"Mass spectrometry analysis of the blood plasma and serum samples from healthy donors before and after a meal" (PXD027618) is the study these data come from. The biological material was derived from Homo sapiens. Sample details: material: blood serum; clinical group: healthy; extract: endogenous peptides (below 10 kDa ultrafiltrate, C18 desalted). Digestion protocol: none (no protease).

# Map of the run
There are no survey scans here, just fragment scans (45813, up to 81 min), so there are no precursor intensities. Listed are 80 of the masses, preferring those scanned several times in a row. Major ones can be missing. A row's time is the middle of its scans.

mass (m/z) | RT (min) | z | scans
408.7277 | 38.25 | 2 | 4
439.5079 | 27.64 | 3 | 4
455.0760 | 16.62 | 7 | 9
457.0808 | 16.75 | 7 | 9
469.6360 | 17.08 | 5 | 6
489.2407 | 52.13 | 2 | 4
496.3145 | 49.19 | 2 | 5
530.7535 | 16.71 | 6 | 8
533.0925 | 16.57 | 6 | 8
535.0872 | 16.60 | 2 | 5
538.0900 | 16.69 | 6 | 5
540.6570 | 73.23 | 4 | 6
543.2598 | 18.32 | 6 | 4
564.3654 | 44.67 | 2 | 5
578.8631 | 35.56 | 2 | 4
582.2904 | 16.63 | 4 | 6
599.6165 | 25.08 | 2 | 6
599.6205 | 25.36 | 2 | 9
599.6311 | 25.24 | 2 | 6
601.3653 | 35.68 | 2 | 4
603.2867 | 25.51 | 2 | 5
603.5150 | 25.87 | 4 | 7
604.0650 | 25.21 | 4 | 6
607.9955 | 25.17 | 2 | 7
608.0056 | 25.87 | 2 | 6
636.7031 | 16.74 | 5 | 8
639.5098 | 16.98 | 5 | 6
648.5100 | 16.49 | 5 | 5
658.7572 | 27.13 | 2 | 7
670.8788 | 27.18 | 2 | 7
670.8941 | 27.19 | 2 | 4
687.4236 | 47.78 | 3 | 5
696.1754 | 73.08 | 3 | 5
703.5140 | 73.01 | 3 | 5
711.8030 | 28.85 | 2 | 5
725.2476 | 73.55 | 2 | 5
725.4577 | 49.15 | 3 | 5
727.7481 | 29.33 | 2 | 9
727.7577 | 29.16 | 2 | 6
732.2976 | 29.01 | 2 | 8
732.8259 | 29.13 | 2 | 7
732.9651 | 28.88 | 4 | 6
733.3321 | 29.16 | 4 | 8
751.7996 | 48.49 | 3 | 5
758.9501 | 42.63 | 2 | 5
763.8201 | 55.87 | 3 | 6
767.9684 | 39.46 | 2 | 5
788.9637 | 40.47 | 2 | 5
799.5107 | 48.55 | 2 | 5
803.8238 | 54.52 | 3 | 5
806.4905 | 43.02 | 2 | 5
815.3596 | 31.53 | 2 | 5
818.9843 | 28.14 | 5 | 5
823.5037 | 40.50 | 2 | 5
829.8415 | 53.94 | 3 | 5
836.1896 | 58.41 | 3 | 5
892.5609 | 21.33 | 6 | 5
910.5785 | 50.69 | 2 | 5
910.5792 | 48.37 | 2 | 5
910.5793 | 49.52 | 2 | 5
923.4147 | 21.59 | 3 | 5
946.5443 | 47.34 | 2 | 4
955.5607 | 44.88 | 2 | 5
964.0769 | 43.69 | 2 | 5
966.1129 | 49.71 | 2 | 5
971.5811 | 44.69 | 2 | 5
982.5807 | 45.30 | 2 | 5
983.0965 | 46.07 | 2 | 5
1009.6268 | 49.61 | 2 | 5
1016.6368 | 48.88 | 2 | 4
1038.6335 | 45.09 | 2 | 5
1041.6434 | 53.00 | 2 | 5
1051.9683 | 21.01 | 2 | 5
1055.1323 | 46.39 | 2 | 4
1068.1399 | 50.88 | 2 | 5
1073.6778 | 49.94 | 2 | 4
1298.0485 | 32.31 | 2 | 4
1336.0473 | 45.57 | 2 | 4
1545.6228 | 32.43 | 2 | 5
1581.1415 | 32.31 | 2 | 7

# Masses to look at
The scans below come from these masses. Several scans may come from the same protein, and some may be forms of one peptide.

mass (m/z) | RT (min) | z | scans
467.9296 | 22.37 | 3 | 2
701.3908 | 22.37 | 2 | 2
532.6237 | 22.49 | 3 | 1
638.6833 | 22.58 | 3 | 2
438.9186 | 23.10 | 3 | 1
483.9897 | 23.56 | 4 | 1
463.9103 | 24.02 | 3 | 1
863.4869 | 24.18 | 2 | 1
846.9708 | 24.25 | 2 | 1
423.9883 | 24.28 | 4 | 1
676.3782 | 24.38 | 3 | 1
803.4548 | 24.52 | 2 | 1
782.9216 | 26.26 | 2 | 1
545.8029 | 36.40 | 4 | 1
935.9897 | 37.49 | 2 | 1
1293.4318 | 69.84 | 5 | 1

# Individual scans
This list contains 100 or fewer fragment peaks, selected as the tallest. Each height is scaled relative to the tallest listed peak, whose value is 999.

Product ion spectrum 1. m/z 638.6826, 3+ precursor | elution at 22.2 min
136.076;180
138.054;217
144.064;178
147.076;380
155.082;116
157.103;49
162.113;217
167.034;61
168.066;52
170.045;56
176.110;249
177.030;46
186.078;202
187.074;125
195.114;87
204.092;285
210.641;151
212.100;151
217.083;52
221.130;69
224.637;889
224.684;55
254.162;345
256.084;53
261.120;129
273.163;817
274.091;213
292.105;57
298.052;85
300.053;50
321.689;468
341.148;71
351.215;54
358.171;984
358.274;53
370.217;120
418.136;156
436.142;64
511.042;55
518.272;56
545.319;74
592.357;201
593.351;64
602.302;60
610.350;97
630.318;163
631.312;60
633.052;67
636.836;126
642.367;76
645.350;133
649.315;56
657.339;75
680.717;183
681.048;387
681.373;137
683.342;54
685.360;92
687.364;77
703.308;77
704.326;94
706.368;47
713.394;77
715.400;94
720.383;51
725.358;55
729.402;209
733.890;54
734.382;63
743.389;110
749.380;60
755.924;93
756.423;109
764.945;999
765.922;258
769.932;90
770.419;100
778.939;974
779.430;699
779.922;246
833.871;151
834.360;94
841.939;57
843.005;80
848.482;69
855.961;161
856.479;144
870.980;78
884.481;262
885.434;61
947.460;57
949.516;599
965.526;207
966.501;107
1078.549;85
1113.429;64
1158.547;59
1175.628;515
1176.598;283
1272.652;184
Assigned peaks: y1 = 147.076 | int PG = 155.082 | b3 2+ = 176.110 | y2-NH3 = 187.074 | int PP = 195.114 | y2 = 204.092 | int PGG = 212.100 | b4 2+ = 224.637 | b2 = 254.162 | y3 = 261.120 | b5 2+ = 273.163 | b6 2+ = 321.689 | y4-NH3 = 341.148 | b3 = 351.215 | y4 = 358.171 | b7 2+ = 370.217 | b5 = 545.319 | int PARPAV = 592.357 | int PARPAV 13C = 593.351 | y13 2+ = 636.836 | b6 = 642.367 | b12 2+ = 645.350 | y14 2+ = 685.360 | b14-H2O 2+ = 720.383 | b14 2+ = 729.402 | y15 2+ = 733.890 | y15 2+ 13C = 734.382 | b15-H2O 2+ = 769.932 | b15-NH3 2+ = 770.419 | b15 2+ = 778.939 | b15 2+ 13C = 779.430 | b15 2+ 13C2 = 779.922 | b17 2+ = 855.961 | b18 2+ = 884.481 | y10 = 949.516 | b9 = 965.526 | y11 = 1078.549 | y12 = 1175.628 | y13 = 1272.652
Best hit: RPPPPPPPEPARPAVPGGQ - confident
From: Latent-transforming growth factor beta-binding protein 1 (LTBP1, Q14766)

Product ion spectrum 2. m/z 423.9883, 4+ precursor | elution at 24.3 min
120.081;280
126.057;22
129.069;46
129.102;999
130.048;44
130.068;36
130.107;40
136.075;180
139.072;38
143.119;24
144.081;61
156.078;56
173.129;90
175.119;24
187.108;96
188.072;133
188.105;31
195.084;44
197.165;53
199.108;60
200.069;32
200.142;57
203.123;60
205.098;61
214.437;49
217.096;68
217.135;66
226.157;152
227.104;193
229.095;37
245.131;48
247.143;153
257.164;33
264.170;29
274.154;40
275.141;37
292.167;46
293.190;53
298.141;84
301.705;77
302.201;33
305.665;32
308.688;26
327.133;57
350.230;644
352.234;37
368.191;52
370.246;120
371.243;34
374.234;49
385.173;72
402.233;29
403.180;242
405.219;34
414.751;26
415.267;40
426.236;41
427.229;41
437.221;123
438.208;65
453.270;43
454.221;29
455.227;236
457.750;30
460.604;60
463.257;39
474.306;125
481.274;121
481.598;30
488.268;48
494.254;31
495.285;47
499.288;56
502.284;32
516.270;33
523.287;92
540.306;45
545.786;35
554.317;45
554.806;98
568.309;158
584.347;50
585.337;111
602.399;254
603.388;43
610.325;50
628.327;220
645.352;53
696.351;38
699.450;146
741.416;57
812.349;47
Assigned peaks: immonium Y = 136.075 | int GAK = 257.164 | a2 = 264.170 | b2-H2O = 274.154 | b2-NH3 = 275.141 | b2 = 292.167 | int PEA = 298.141 | y6-H2O 2+ = 305.665 | b6-H2O 2+ = 368.191 | int GAKI = 370.246 | int GAKI 13C = 371.243 | y4-H2O = 385.173 | y4 = 403.180 | int KPEA = 426.236 | a3 = 427.229 | b3-H2O = 437.221 | b3-NH3 = 438.208 | b3 = 455.227 | y10 2+ = 499.288 | int PKPEA = 523.287 | y11-H2O 2+ = 554.317 | y11-NH3 2+ = 554.806 | b4 = 568.309 | y6-H2O = 610.325 | y6 = 628.327 | b5 = 696.351 | y7 = 741.416
Best hit: KYYLQGAKIPKPEAS - confident
From: Inter-alpha-trypsin inhibitor heavy chain H4 (ITIH4, Q14624)

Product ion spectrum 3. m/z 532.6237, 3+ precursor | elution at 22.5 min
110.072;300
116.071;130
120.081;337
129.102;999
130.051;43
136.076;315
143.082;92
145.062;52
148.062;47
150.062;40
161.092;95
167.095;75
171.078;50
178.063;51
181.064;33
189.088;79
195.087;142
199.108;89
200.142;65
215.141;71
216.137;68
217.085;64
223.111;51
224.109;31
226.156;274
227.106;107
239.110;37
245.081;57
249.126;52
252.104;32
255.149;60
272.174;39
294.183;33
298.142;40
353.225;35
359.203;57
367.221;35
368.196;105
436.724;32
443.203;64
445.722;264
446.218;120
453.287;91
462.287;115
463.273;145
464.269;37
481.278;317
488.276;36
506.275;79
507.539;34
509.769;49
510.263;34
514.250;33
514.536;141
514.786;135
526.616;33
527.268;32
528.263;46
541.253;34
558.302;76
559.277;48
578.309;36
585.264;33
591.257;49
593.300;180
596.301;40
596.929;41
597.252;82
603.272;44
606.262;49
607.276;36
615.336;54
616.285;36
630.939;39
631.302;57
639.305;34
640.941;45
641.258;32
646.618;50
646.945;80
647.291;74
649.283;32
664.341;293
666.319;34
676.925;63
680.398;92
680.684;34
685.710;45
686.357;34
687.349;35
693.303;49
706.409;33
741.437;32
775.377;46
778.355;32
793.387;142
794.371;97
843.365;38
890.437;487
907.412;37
Assigned peaks: immonium F = 120.081 | y2-NH3 = 255.149 | y2 = 272.174 | int PEA = 298.142 | y3 = 359.203 | b4 = 368.196 | y8-H2O 2+ = 436.724 | y8 2+ = 445.722 | y8 2+ 13C = 446.218 | a5 = 453.287 | b5-H2O = 463.273 | b5-H2O 13C = 464.269 | b5 = 481.278 | y4 = 506.275 | y9 2+ = 509.769 | y9 2+ 13C = 510.263 | precursor-H2O 3+ = 526.616 | y10 2+ = 558.302 | y5 = 593.300 | y6 = 664.341 | b7 = 706.409 | y7-H2O = 775.377 | y7 = 793.387 | y8 = 890.437
Best hit: (pyro)-QGAKIPKPEASFSPR - confident
From: Inter-alpha-trypsin inhibitor heavy chain H4 (ITIH4, Q14624)

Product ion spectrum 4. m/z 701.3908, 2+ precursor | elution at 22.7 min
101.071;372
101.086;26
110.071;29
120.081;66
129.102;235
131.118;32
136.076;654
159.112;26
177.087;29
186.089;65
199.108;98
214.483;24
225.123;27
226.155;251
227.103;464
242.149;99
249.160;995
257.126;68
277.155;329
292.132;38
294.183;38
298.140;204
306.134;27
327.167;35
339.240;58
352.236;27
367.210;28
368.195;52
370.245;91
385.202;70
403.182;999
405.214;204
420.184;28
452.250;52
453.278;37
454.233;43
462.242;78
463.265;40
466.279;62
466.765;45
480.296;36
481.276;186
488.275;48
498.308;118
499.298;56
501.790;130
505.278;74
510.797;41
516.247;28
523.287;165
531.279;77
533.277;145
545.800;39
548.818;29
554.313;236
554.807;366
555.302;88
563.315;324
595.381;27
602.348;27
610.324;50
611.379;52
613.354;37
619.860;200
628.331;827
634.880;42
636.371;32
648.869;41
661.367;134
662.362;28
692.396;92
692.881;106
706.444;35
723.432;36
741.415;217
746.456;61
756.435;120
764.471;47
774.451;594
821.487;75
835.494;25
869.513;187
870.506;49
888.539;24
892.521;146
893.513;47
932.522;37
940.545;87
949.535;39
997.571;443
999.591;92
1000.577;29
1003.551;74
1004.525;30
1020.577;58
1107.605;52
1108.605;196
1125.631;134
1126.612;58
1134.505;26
Relative to scan 2, the neutral mass is about 291.16 Da lighter. The peaks in common include that scan's y4, y6 and y7. Moved by the same mass: scan 2's b4 to 277.155 (b2 here).
Assigned peaks: immonium Q = 101.071 | immonium Y = 136.076 | y2 = 177.087 | int QG = 186.089 | int PE-CO = 199.108 | int PK = 226.155 | int PE = 227.103 | int LQ = 242.149 | a2 = 249.160 | int QGA = 257.126 | b2 = 277.155 | int PEA = 298.140 | y3 = 306.134 | int KIP = 339.240 | int GAKI = 370.245 | y4 = 403.182 | b3 = 405.214 | int PKPE = 452.250 | b4 = 462.242 | a5 = 505.278 | b5-NH3 = 516.247 | int PKPEA = 523.287 | y5 = 531.279 | b5 = 533.277 | y11-H2O 2+ = 554.313 | y11-NH3 2+ = 554.807 | y11-NH3 2+ 13C = 555.302 | y11 2+ = 563.315 | y6-H2O = 610.324 | b11 2+ = 613.354 | y12 2+ = 619.860 | y6 = 628.331 | b12 2+ = 648.869 | b6 = 661.367 | b6 13C = 662.362 | precursor-H2O 2+ = 692.396 | precursor-NH3 2+ = 692.881 | y7 = 741.415 | a7 = 746.456 | b7-H2O = 756.435 | b7 = 774.451 | y8 = 869.513 | y8 13C = 870.506 | y9 = 940.545 | y10 = 997.571 | b9 = 999.591 | y11-H2O = 1107.605 | y11-NH3 = 1108.605 | y11 = 1125.631
Best hit: YLQGAKIPKPEAS - confident
From: Inter-alpha-trypsin inhibitor heavy chain H4 (ITIH4, Q14624)

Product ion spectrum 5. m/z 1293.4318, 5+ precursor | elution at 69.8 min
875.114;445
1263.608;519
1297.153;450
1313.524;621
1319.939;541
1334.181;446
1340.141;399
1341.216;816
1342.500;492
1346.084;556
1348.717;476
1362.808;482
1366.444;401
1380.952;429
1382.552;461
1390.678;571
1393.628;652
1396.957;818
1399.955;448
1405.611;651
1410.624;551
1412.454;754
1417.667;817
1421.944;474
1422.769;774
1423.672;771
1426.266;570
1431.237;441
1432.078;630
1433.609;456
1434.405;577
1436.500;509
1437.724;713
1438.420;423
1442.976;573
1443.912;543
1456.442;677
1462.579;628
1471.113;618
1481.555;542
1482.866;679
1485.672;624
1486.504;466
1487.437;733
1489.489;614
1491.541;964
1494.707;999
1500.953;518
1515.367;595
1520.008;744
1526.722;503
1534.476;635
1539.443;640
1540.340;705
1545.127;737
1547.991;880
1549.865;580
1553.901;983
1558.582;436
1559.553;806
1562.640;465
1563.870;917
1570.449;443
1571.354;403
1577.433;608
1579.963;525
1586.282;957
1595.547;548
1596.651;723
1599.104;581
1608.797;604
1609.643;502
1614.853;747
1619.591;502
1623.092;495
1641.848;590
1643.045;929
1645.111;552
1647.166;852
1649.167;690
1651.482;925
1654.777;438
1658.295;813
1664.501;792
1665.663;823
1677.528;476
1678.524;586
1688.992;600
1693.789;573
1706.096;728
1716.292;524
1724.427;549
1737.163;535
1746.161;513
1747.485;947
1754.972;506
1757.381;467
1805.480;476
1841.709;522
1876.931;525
Assigned peaks: no ion series assigned
Best hit: no reliable match

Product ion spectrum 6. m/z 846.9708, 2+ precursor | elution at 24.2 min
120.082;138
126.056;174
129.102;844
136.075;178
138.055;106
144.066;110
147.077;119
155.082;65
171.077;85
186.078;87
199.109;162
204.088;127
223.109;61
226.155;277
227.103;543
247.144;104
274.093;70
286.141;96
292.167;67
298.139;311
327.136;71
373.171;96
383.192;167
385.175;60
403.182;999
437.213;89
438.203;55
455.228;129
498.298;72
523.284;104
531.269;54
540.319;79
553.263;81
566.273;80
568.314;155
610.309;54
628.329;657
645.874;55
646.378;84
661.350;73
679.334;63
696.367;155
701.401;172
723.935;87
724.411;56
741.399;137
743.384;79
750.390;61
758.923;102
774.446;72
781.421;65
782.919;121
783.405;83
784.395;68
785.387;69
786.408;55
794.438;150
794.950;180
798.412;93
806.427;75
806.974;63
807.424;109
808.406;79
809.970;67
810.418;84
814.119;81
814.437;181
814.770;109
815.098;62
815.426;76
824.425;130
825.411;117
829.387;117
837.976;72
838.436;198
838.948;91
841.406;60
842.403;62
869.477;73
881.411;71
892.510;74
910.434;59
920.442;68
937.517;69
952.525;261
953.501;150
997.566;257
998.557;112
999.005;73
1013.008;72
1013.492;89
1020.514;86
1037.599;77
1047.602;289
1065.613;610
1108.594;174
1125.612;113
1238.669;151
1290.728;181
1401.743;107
The same neutral mass as scan 2, at another charge and at about the same time. Recurring here: scan 2's b2, b3, b4, b5, y4, y6 and y7.
Assigned peaks: immonium Y = 136.075 | int PE-CO = 199.109 | int PK = 226.155 | int PE = 227.103 | b2 = 292.167 | int PEA = 298.139 | int YY = 327.136 | y4-H2O = 385.175 | y4 = 403.182 | b3-H2O = 437.213 | b3-NH3 = 438.203 | b3 = 455.228 | int PKPEA = 523.284 | y5 = 531.269 | a4 = 540.319 | b4 = 568.314 | y6-H2O = 610.309 | y6 = 628.329 | b11 2+ = 645.874 | b11 2+ 13C = 646.378 | b5-NH3 = 679.334 | b5 = 696.367 | y13 2+ = 701.401 | y7-NH3 = 724.411 | y7 = 741.399 | b13-NH3 2+ = 750.390 | b13 2+ = 758.923 | y14 2+ = 782.919 | b14 2+ = 794.438 | b14 2+ 13C = 794.950 | b7-H2O = 806.427 | b7-NH3 = 807.424 | b7 = 824.425 | precursor-H2O 2+ = 837.976 | precursor-NH3 2+ = 838.436 | precursor-NH3 2+ 13C = 838.948 | y8 = 869.477 | b8 = 952.525 | y10 = 997.566 | y10 13C = 998.557 | a9 = 1037.599 | b9-H2O = 1047.602 | b9 = 1065.613 | y11-NH3 = 1108.594 | y11 = 1125.612 | y12 = 1238.669 | b11 = 1290.728 | y13 = 1401.743
Best hit: KYYLQGAKIPKPEAS - confident
From: Inter-alpha-trypsin inhibitor heavy chain H4 (ITIH4, Q14624)

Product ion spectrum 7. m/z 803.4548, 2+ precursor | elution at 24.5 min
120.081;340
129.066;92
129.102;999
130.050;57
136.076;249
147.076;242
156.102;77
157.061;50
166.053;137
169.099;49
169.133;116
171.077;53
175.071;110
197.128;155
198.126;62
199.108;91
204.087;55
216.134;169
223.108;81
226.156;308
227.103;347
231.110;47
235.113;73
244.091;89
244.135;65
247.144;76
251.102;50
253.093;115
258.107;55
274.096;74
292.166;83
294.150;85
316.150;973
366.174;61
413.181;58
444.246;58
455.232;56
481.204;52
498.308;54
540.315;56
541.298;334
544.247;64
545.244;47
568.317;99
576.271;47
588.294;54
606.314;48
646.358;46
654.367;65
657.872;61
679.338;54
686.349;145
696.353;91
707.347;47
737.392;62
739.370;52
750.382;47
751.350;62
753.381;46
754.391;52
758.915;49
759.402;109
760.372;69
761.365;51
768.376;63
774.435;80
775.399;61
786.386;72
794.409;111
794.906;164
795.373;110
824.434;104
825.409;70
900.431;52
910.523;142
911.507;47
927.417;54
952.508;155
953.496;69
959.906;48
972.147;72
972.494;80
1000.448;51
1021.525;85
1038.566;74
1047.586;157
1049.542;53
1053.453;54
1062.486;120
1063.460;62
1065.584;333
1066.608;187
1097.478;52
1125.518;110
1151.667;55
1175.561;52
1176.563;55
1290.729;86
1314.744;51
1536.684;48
Relative to scan 2, this peptide measures about 87.03 Da lighter. Shared peaks include that scan's b2, b3, b4 and b5. Moved by the same mass: that scan's y4 to 316.150 (y3 here), y6 to 541.298 (y5 here).
Assigned peaks: immonium Y = 136.076 | b2 = 292.166 | y3 = 316.150 | y4 = 444.246 | b3 = 455.232 | a4 = 540.315 | y5 = 541.298 | b4 = 568.317 | y6 = 654.367 | y12 2+ = 657.872 | b5-NH3 = 679.338 | b5 = 696.353 | y13 2+ = 739.370 | b13-NH3 2+ = 750.382 | b6 = 753.381 | b13 2+ = 758.915 | precursor-H2O 2+ = 794.409 | precursor-NH3 2+ = 794.906 | b7 = 824.434 | y9 = 910.523 | b8 = 952.508 | b8 13C = 953.496 | y10-NH3 = 1021.525 | y10 = 1038.566 | b9-H2O = 1047.586 | b9 = 1065.584 | y11 = 1151.667 | b11 = 1290.729 | y12 = 1314.744
Best hit: KYYLQGAKIPKPEA - confident
From: Inter-alpha-trypsin inhibitor heavy chain H4 (ITIH4, Q14624)

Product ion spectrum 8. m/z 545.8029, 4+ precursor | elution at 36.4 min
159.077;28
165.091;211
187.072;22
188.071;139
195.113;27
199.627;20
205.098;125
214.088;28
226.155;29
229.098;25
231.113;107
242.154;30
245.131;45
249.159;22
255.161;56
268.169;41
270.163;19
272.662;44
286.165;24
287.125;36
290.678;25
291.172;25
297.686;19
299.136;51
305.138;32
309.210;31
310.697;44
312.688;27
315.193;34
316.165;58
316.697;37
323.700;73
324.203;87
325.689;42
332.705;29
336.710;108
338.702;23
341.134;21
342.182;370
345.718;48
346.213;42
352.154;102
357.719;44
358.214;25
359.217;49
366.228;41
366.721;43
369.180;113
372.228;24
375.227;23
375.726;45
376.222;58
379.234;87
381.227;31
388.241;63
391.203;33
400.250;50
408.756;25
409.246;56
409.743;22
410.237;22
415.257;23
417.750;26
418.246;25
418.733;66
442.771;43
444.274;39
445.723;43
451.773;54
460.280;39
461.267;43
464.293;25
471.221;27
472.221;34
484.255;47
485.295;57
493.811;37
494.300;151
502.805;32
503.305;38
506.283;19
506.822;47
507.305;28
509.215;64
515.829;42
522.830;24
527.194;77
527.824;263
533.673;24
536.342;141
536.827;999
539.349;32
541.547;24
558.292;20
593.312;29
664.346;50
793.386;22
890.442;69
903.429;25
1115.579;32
Compared with scan 3, this peptide measures about 584.33 Da heavier. Shared peaks include scan 3's y4, y5, y6, y7, y8, y8 2+ and y10 2+.
Assigned peaks: y4-NH3 2+ = 245.131 | y3-NH3 = 342.182 | y3 = 359.217 | b10 3+ = 388.241 | y11 3+ = 410.237 | y8 2+ = 445.723 | y4 = 506.283 | precursor-NH3 4+ = 541.547 | y10 2+ = 558.292 | y5 = 593.312 | y6 = 664.346 | y7 = 793.386 | y8 = 890.442 | y10 = 1115.579
Best hit: KYYLQGAKIPKPEASFSPR - fairly confident
From: Inter-alpha-trypsin inhibitor heavy chain H4 (ITIH4, Q14624)

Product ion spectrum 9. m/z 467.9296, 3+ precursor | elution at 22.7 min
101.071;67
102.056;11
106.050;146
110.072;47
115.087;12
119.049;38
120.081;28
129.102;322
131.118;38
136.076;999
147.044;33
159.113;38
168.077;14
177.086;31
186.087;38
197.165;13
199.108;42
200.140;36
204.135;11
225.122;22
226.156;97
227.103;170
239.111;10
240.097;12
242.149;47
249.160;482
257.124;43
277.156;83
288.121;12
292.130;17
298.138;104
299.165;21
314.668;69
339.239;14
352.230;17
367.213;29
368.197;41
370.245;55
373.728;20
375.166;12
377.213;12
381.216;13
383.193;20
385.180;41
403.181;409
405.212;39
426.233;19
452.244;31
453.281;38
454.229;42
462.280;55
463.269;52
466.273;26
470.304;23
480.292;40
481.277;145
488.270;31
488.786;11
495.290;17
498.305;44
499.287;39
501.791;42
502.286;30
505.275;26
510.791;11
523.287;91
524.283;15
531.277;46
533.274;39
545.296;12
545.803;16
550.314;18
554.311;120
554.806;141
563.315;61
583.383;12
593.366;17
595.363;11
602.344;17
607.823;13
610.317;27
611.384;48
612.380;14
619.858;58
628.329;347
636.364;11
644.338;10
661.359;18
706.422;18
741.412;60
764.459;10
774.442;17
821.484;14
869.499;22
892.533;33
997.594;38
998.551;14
Same neutral mass as scan 4, in a different charge state and at about the same time. The peaks in common include scan 4's y2, y4, y5, y6, y7, y8, y11 2+ and y12 2+.
Assigned peaks: immonium Q = 101.071 | immonium E = 102.056 | y1 = 106.050 | immonium Y = 136.076 | y2 = 177.086 | int QG = 186.087 | int PE-CO = 199.108 | int AK = 200.140 | int PK = 226.156 | int PE = 227.103 | int LQ = 242.149 | a2 = 249.160 | int QGA = 257.124 | b2 = 277.156 | y3-H2O = 288.121 | int PEA = 298.138 | int LQG = 299.165 | y6 2+ = 314.668 | int KIP = 339.239 | int GAKI = 370.245 | a3 = 377.213 | y4 = 403.181 | b3 = 405.212 | int KPEA = 426.233 | int PKPE = 452.244 | y10 2+ = 499.287 | a5 = 505.275 | int PKPEA = 523.287 | int PKPEA 13C = 524.283 | y5 = 531.277 | b5 = 533.274 | y11-H2O 2+ = 554.311 | y11-NH3 2+ = 554.806 | y11 2+ = 563.315 | y6-H2O = 610.317 | y12 2+ = 619.858 | y6 = 628.329 | b6-NH3 = 644.338 | b6 = 661.359 | y7 = 741.412 | b7 = 774.442 | y8 = 869.499
Best hit: YLQGAKIPKPEAS - confident
From: Inter-alpha-trypsin inhibitor heavy chain H4 (ITIH4, Q14624)

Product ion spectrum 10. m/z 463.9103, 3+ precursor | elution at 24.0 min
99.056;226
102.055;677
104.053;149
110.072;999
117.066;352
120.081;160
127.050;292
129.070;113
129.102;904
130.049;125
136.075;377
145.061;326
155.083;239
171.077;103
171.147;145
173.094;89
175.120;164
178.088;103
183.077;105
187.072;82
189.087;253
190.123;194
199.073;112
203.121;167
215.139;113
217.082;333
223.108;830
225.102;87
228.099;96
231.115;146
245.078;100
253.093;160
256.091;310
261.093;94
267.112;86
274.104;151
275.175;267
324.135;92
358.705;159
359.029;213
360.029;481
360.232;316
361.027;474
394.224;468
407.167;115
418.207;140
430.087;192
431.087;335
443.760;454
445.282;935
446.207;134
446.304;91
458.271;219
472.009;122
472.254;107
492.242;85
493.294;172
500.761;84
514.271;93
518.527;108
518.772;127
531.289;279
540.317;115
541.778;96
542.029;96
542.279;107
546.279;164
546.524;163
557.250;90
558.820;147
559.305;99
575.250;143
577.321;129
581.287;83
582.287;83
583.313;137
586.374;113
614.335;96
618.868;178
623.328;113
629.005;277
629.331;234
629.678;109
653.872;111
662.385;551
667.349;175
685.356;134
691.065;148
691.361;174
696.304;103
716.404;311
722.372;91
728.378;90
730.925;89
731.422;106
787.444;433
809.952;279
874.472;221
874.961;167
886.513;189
Assigned peaks: immonium E = 102.055 | immonium M = 104.053 | a2 = 117.066 | b2-H2O = 127.050 | b2 = 145.061 | y1 = 175.120 | b3-H2O = 256.091 | b3 = 274.104 | y6 2+ = 358.705 | y7 2+ = 394.224 | y3 = 418.207 | y8 2+ = 443.760 | y9 2+ = 493.294 | y4-NH3 = 514.271 | y4 = 531.289 | b11-NH3 2+ = 542.279 | y10 2+ = 558.820 | y11-H2O 2+ = 614.335 | y11 2+ = 623.328 | y6 = 716.404 | y7 = 787.444 | y8 = 886.513
Best hit: GSEMVVAGKLQDR - confident
From: Inter-alpha-trypsin inhibitor heavy chain H4 (ITIH4, Q14624)

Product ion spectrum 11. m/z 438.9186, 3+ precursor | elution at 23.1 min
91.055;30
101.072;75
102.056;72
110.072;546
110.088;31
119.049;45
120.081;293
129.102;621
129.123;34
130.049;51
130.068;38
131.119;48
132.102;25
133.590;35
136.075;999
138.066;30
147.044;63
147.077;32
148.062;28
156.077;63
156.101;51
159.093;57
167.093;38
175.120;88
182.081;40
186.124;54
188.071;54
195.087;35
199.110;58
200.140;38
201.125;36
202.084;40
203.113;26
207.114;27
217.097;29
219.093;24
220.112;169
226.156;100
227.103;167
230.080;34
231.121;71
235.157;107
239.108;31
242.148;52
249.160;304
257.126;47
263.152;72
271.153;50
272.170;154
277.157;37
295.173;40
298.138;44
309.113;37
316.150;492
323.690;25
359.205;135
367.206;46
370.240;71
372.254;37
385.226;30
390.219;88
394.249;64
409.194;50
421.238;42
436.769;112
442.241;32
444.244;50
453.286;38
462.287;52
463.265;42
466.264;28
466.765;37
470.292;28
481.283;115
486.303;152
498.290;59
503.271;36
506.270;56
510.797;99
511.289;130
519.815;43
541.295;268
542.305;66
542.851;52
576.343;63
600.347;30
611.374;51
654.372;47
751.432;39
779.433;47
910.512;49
Against scan 9, the neutral mass is about 87.03 Da lighter. Shared peaks include scan 9's b2. Shifted by that mass, divided by the ion's charge: scan 9's y4 to 316.150 (y3 here), y5 to 444.244 (y4 here), y6 to 541.295 (y5 here), y6 2+ to 271.153 (y5 2+ here), y7 to 654.372 (y6 here).
Assigned peaks: immonium Q = 101.072 | immonium E = 102.056 | immonium Y = 136.075 | y2 = 219.093 | a2 = 249.160 | int QGA = 257.126 | y5 2+ = 271.153 | b2 = 277.157 | y3-H2O = 298.138 | y3 = 316.150 | int GAKI = 370.240 | y4 = 444.244 | y10-H2O 2+ = 510.797 | y10-NH3 2+ = 511.289 | y10 2+ = 519.815 | y5 = 541.295 | y5 13C = 542.305 | y11 2+ = 576.343 | y6 = 654.372 | y9 = 910.512
Best hit: YLQGAKIPKPEA - confident
From: Inter-alpha-trypsin inhibitor heavy chain H4 (ITIH4, Q14624)

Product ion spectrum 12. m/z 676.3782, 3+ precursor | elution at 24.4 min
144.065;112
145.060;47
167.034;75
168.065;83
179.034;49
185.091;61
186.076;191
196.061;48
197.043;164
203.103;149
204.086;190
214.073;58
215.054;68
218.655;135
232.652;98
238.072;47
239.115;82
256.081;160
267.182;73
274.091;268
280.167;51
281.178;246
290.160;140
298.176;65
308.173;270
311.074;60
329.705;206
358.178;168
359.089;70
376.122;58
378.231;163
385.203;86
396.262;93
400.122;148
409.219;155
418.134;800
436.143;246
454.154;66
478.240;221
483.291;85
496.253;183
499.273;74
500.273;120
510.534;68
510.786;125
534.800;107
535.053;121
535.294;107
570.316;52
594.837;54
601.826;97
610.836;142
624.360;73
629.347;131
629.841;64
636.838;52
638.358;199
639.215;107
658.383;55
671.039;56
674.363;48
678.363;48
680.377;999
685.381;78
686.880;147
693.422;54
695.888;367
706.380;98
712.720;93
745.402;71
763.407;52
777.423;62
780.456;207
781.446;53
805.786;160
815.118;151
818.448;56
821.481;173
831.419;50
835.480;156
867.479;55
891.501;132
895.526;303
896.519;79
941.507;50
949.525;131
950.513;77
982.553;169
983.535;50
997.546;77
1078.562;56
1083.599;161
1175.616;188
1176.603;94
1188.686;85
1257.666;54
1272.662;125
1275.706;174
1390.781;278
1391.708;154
Against scan 1, the neutral mass is about 113.09 Da heavier. Recurring here: scan 1's y4, y13 and y13 2+. Moved by the same mass, divided by the ion's charge: that scan's b3 2+ to 232.652 (b4 2+ here), b4 2+ to 281.178 (b5 2+ here), b5 2+ to 329.705 (b6 2+ here), b6 2+ to 378.231 (b7 2+ here), b15 2+ to 835.480 (b16 2+ here).
Assigned peaks: b4 2+ = 232.652 | b5 2+ = 281.178 | b6 2+ = 329.705 | y4 = 358.178 | b7 2+ = 378.231 | y13 2+ = 636.838 | b6 = 658.383 | y14 2+ = 685.381 | b15-NH3 2+ = 777.423 | y8 = 781.446 | b16 2+ = 835.480 | b9 = 949.525 | b9 13C = 950.513 | b10 = 1078.562 | b11 = 1175.616 | b11 13C = 1176.603 | y13 = 1272.662
Best hit: LRPPPPPPPEPARPAVPGGQ - fairly confident
From: Latent-transforming growth factor beta-binding protein 1 (LTBP1, Q14766)

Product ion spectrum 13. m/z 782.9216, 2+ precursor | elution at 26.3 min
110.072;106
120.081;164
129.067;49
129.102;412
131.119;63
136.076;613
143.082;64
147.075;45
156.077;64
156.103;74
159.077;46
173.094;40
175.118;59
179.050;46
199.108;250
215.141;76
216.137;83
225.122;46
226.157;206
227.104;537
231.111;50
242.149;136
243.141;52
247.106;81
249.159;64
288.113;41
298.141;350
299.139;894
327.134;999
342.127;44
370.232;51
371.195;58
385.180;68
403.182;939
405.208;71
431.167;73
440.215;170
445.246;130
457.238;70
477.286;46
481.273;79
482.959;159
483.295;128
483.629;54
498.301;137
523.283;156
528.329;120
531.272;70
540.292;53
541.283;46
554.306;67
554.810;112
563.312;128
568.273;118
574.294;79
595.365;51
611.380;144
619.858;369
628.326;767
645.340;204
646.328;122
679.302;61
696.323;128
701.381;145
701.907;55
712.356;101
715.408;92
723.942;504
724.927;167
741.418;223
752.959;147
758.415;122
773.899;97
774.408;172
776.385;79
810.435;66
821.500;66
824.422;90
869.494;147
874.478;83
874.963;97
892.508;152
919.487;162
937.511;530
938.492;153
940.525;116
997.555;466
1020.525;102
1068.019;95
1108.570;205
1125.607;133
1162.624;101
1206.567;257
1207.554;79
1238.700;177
Relative to scan 2, this peptide measures about 128.10 Da lighter. The peaks in common include scan 2's y4, y6 and y7. Shifted by that mass: scan 2's b3 to 327.134 (b2 here), b4 to 440.215 (b3 here).
Assigned peaks: int GA = 129.067 | immonium Y = 136.076 | y2-H2O = 159.077 | int PE-CO = 199.108 | int PK = 226.157 | int PE = 227.104 | int LQ = 242.149 | y3-H2O = 288.113 | int PEA = 298.141 | a2 = 299.139 | b2 = 327.134 | y7 2+ = 371.195 | y4-H2O = 385.180 | y4 = 403.182 | int YLQ = 405.208 | b3 = 440.215 | int PKPEA = 523.283 | y5 = 531.272 | y11-H2O 2+ = 554.306 | y11-NH3 2+ = 554.810 | y11 2+ = 563.312 | b4 = 568.273 | y12 2+ = 619.858 | y6 = 628.326 | b6-NH3 = 679.302 | b6 = 696.323 | y13 2+ = 701.381 | y7 = 741.418 | precursor-H2O 2+ = 773.899 | precursor-NH3 2+ = 774.408 | b7 = 824.422 | y8 = 869.494 | b8-H2O = 919.487 | b8 = 937.511 | y9 = 940.525 | y10 = 997.555 | y11-NH3 = 1108.570 | y11 = 1125.607 | b10 = 1162.624 | y12 = 1238.700
Best hit: YYLQGAKIPKPEAS - confident
From: Inter-alpha-trypsin inhibitor heavy chain H4 (ITIH4, Q14624)

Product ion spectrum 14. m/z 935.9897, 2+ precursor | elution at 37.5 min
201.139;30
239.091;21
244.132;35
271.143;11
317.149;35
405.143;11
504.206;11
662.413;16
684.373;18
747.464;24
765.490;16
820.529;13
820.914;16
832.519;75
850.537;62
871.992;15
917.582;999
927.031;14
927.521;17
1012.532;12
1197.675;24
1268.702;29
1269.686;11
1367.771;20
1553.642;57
Relative to scan 10, the neutral mass is about 481.26 Da heavier. Moved by the same mass, divided by the ion's charge: scan 10's y4 to 1012.532 (y9 here), y6 to 1197.675 (y11 here), y7 to 1268.702 (y12 here), y8 to 1367.771 (y13 here), y8 2+ to 684.373 (y13 2+ here).
Assigned peaks: b4 = 405.143 | b5 = 504.206 | y13 2+ = 684.373 | b16 2+ = 820.914 | y9 = 1012.532 | y11 = 1197.675 | y12 = 1268.702 | y12 13C = 1269.686 | y13 = 1367.771
Best hit: GSEMVVAGKLQDRGPDVL - fairly confident
From: Inter-alpha-trypsin inhibitor heavy chain H4 (ITIH4, Q14624)

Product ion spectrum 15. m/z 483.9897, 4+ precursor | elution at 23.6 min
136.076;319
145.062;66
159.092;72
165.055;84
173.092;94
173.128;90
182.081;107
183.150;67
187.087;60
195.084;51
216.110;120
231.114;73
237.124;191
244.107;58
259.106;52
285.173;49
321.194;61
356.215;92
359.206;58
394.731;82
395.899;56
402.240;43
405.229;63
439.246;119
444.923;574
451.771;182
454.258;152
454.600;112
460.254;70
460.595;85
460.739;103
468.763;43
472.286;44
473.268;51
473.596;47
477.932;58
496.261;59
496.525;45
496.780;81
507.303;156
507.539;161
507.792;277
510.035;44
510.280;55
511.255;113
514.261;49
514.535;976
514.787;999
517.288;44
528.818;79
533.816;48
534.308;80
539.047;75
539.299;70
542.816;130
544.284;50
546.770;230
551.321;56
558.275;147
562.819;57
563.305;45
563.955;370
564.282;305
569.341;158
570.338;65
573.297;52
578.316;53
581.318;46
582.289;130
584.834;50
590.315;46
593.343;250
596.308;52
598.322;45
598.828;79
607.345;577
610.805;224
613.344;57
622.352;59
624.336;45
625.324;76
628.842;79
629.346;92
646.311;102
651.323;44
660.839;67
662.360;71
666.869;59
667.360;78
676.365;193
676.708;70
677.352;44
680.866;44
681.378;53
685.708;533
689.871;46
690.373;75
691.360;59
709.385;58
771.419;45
Assigned peaks: immonium W = 159.092 | y2 = 173.092 | a2 = 216.110 | b2 = 244.107 | b4-H2O = 496.261 | y9 2+ = 511.255 | b4 = 514.261 | y10 2+ = 546.770 | y16 3+ = 563.955 | y16 3+ 13C = 564.282 | y5-NH3 = 573.297 | y11 2+ = 582.289 | y5 = 590.315 | y12 2+ = 610.805 | y13 2+ = 646.311
Best hit: GWNRQAGAAGSRMNFRPG - fairly confident
From: Inter-alpha-trypsin inhibitor heavy chain H4 (ITIH4, Q14624)

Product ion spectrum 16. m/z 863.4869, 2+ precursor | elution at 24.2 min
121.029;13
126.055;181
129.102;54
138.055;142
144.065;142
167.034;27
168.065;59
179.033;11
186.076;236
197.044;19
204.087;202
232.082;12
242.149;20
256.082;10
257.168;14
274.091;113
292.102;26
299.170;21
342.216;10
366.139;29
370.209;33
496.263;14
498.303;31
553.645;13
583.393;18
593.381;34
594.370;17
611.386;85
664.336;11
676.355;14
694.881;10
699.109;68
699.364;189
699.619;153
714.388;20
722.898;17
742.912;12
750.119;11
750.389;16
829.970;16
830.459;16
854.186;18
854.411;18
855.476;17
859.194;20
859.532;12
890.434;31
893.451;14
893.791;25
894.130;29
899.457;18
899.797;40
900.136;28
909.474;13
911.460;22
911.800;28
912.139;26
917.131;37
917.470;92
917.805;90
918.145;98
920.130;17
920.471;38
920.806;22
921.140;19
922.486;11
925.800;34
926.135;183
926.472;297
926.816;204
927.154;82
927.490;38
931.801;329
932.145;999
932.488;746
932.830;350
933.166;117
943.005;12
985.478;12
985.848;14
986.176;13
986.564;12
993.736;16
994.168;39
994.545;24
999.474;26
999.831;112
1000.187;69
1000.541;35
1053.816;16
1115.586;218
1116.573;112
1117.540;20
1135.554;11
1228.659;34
Relative to scan 8, this peptide measures about 454.22 Da lighter. The peaks in common include that scan's y6, y8 and y10.
Assigned peaks: b2 = 242.149 | b3 = 299.170 | a4 = 342.216 | b4 = 370.209 | b5 = 498.303 | a6 = 583.393 | b6-H2O = 593.381 | b6-NH3 = 594.370 | b6 = 611.386 | y6 = 664.336 | y14 2+ = 742.912 | y8 = 890.434 | y10 = 1115.586 | y10 13C = 1116.573 | y11 = 1228.659
Best hit: LQGAKIPKPEASFSPR - fairly confident
From: Inter-alpha-trypsin inhibitor heavy chain H4 (ITIH4, Q14624)

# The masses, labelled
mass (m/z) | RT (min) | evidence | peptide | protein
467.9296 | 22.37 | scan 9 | YLQGAKIPKPEAS | ITIH4
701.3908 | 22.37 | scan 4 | YLQGAKIPKPEAS | ITIH4
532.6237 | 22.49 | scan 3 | (pyro)-QGAKIPKPEASFSPR | ITIH4
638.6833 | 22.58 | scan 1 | RPPPPPPPEPARPAVPGGQ | LTBP1
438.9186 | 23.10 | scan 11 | YLQGAKIPKPEA | ITIH4
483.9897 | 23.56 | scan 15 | GWNRQAGAAGSRMNFRPG | ITIH4
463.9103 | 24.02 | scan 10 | GSEMVVAGKLQDR | ITIH4
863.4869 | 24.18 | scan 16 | LQGAKIPKPEASFSPR | ITIH4
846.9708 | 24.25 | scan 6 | KYYLQGAKIPKPEAS | ITIH4
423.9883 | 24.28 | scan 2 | KYYLQGAKIPKPEAS | ITIH4
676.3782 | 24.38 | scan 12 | LRPPPPPPPEPARPAVPGGQ | LTBP1
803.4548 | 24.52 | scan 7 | KYYLQGAKIPKPEA | ITIH4
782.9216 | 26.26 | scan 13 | YYLQGAKIPKPEAS | ITIH4
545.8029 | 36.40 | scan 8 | KYYLQGAKIPKPEASFSPR | ITIH4
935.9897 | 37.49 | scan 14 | GSEMVVAGKLQDRGPDVL | ITIH4
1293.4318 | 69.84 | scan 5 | not assigned | -

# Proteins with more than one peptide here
- Scans 1 and 12: 2 peptides of Latent-transforming growth factor beta-binding protein 1 (LTBP1, Q14766). These scans cover residues 98-117 of its 1721 residues.
- Scans 2, 3, 4, 6, 7, 8, 9, 10, 11, 13, 14, 15 and 16: 11 peptides of Inter-alpha-trypsin inhibitor heavy chain H4 (ITIH4, Q14624). These scans cover residues 488-505, 626-644 and 646-663 of its 930 residues.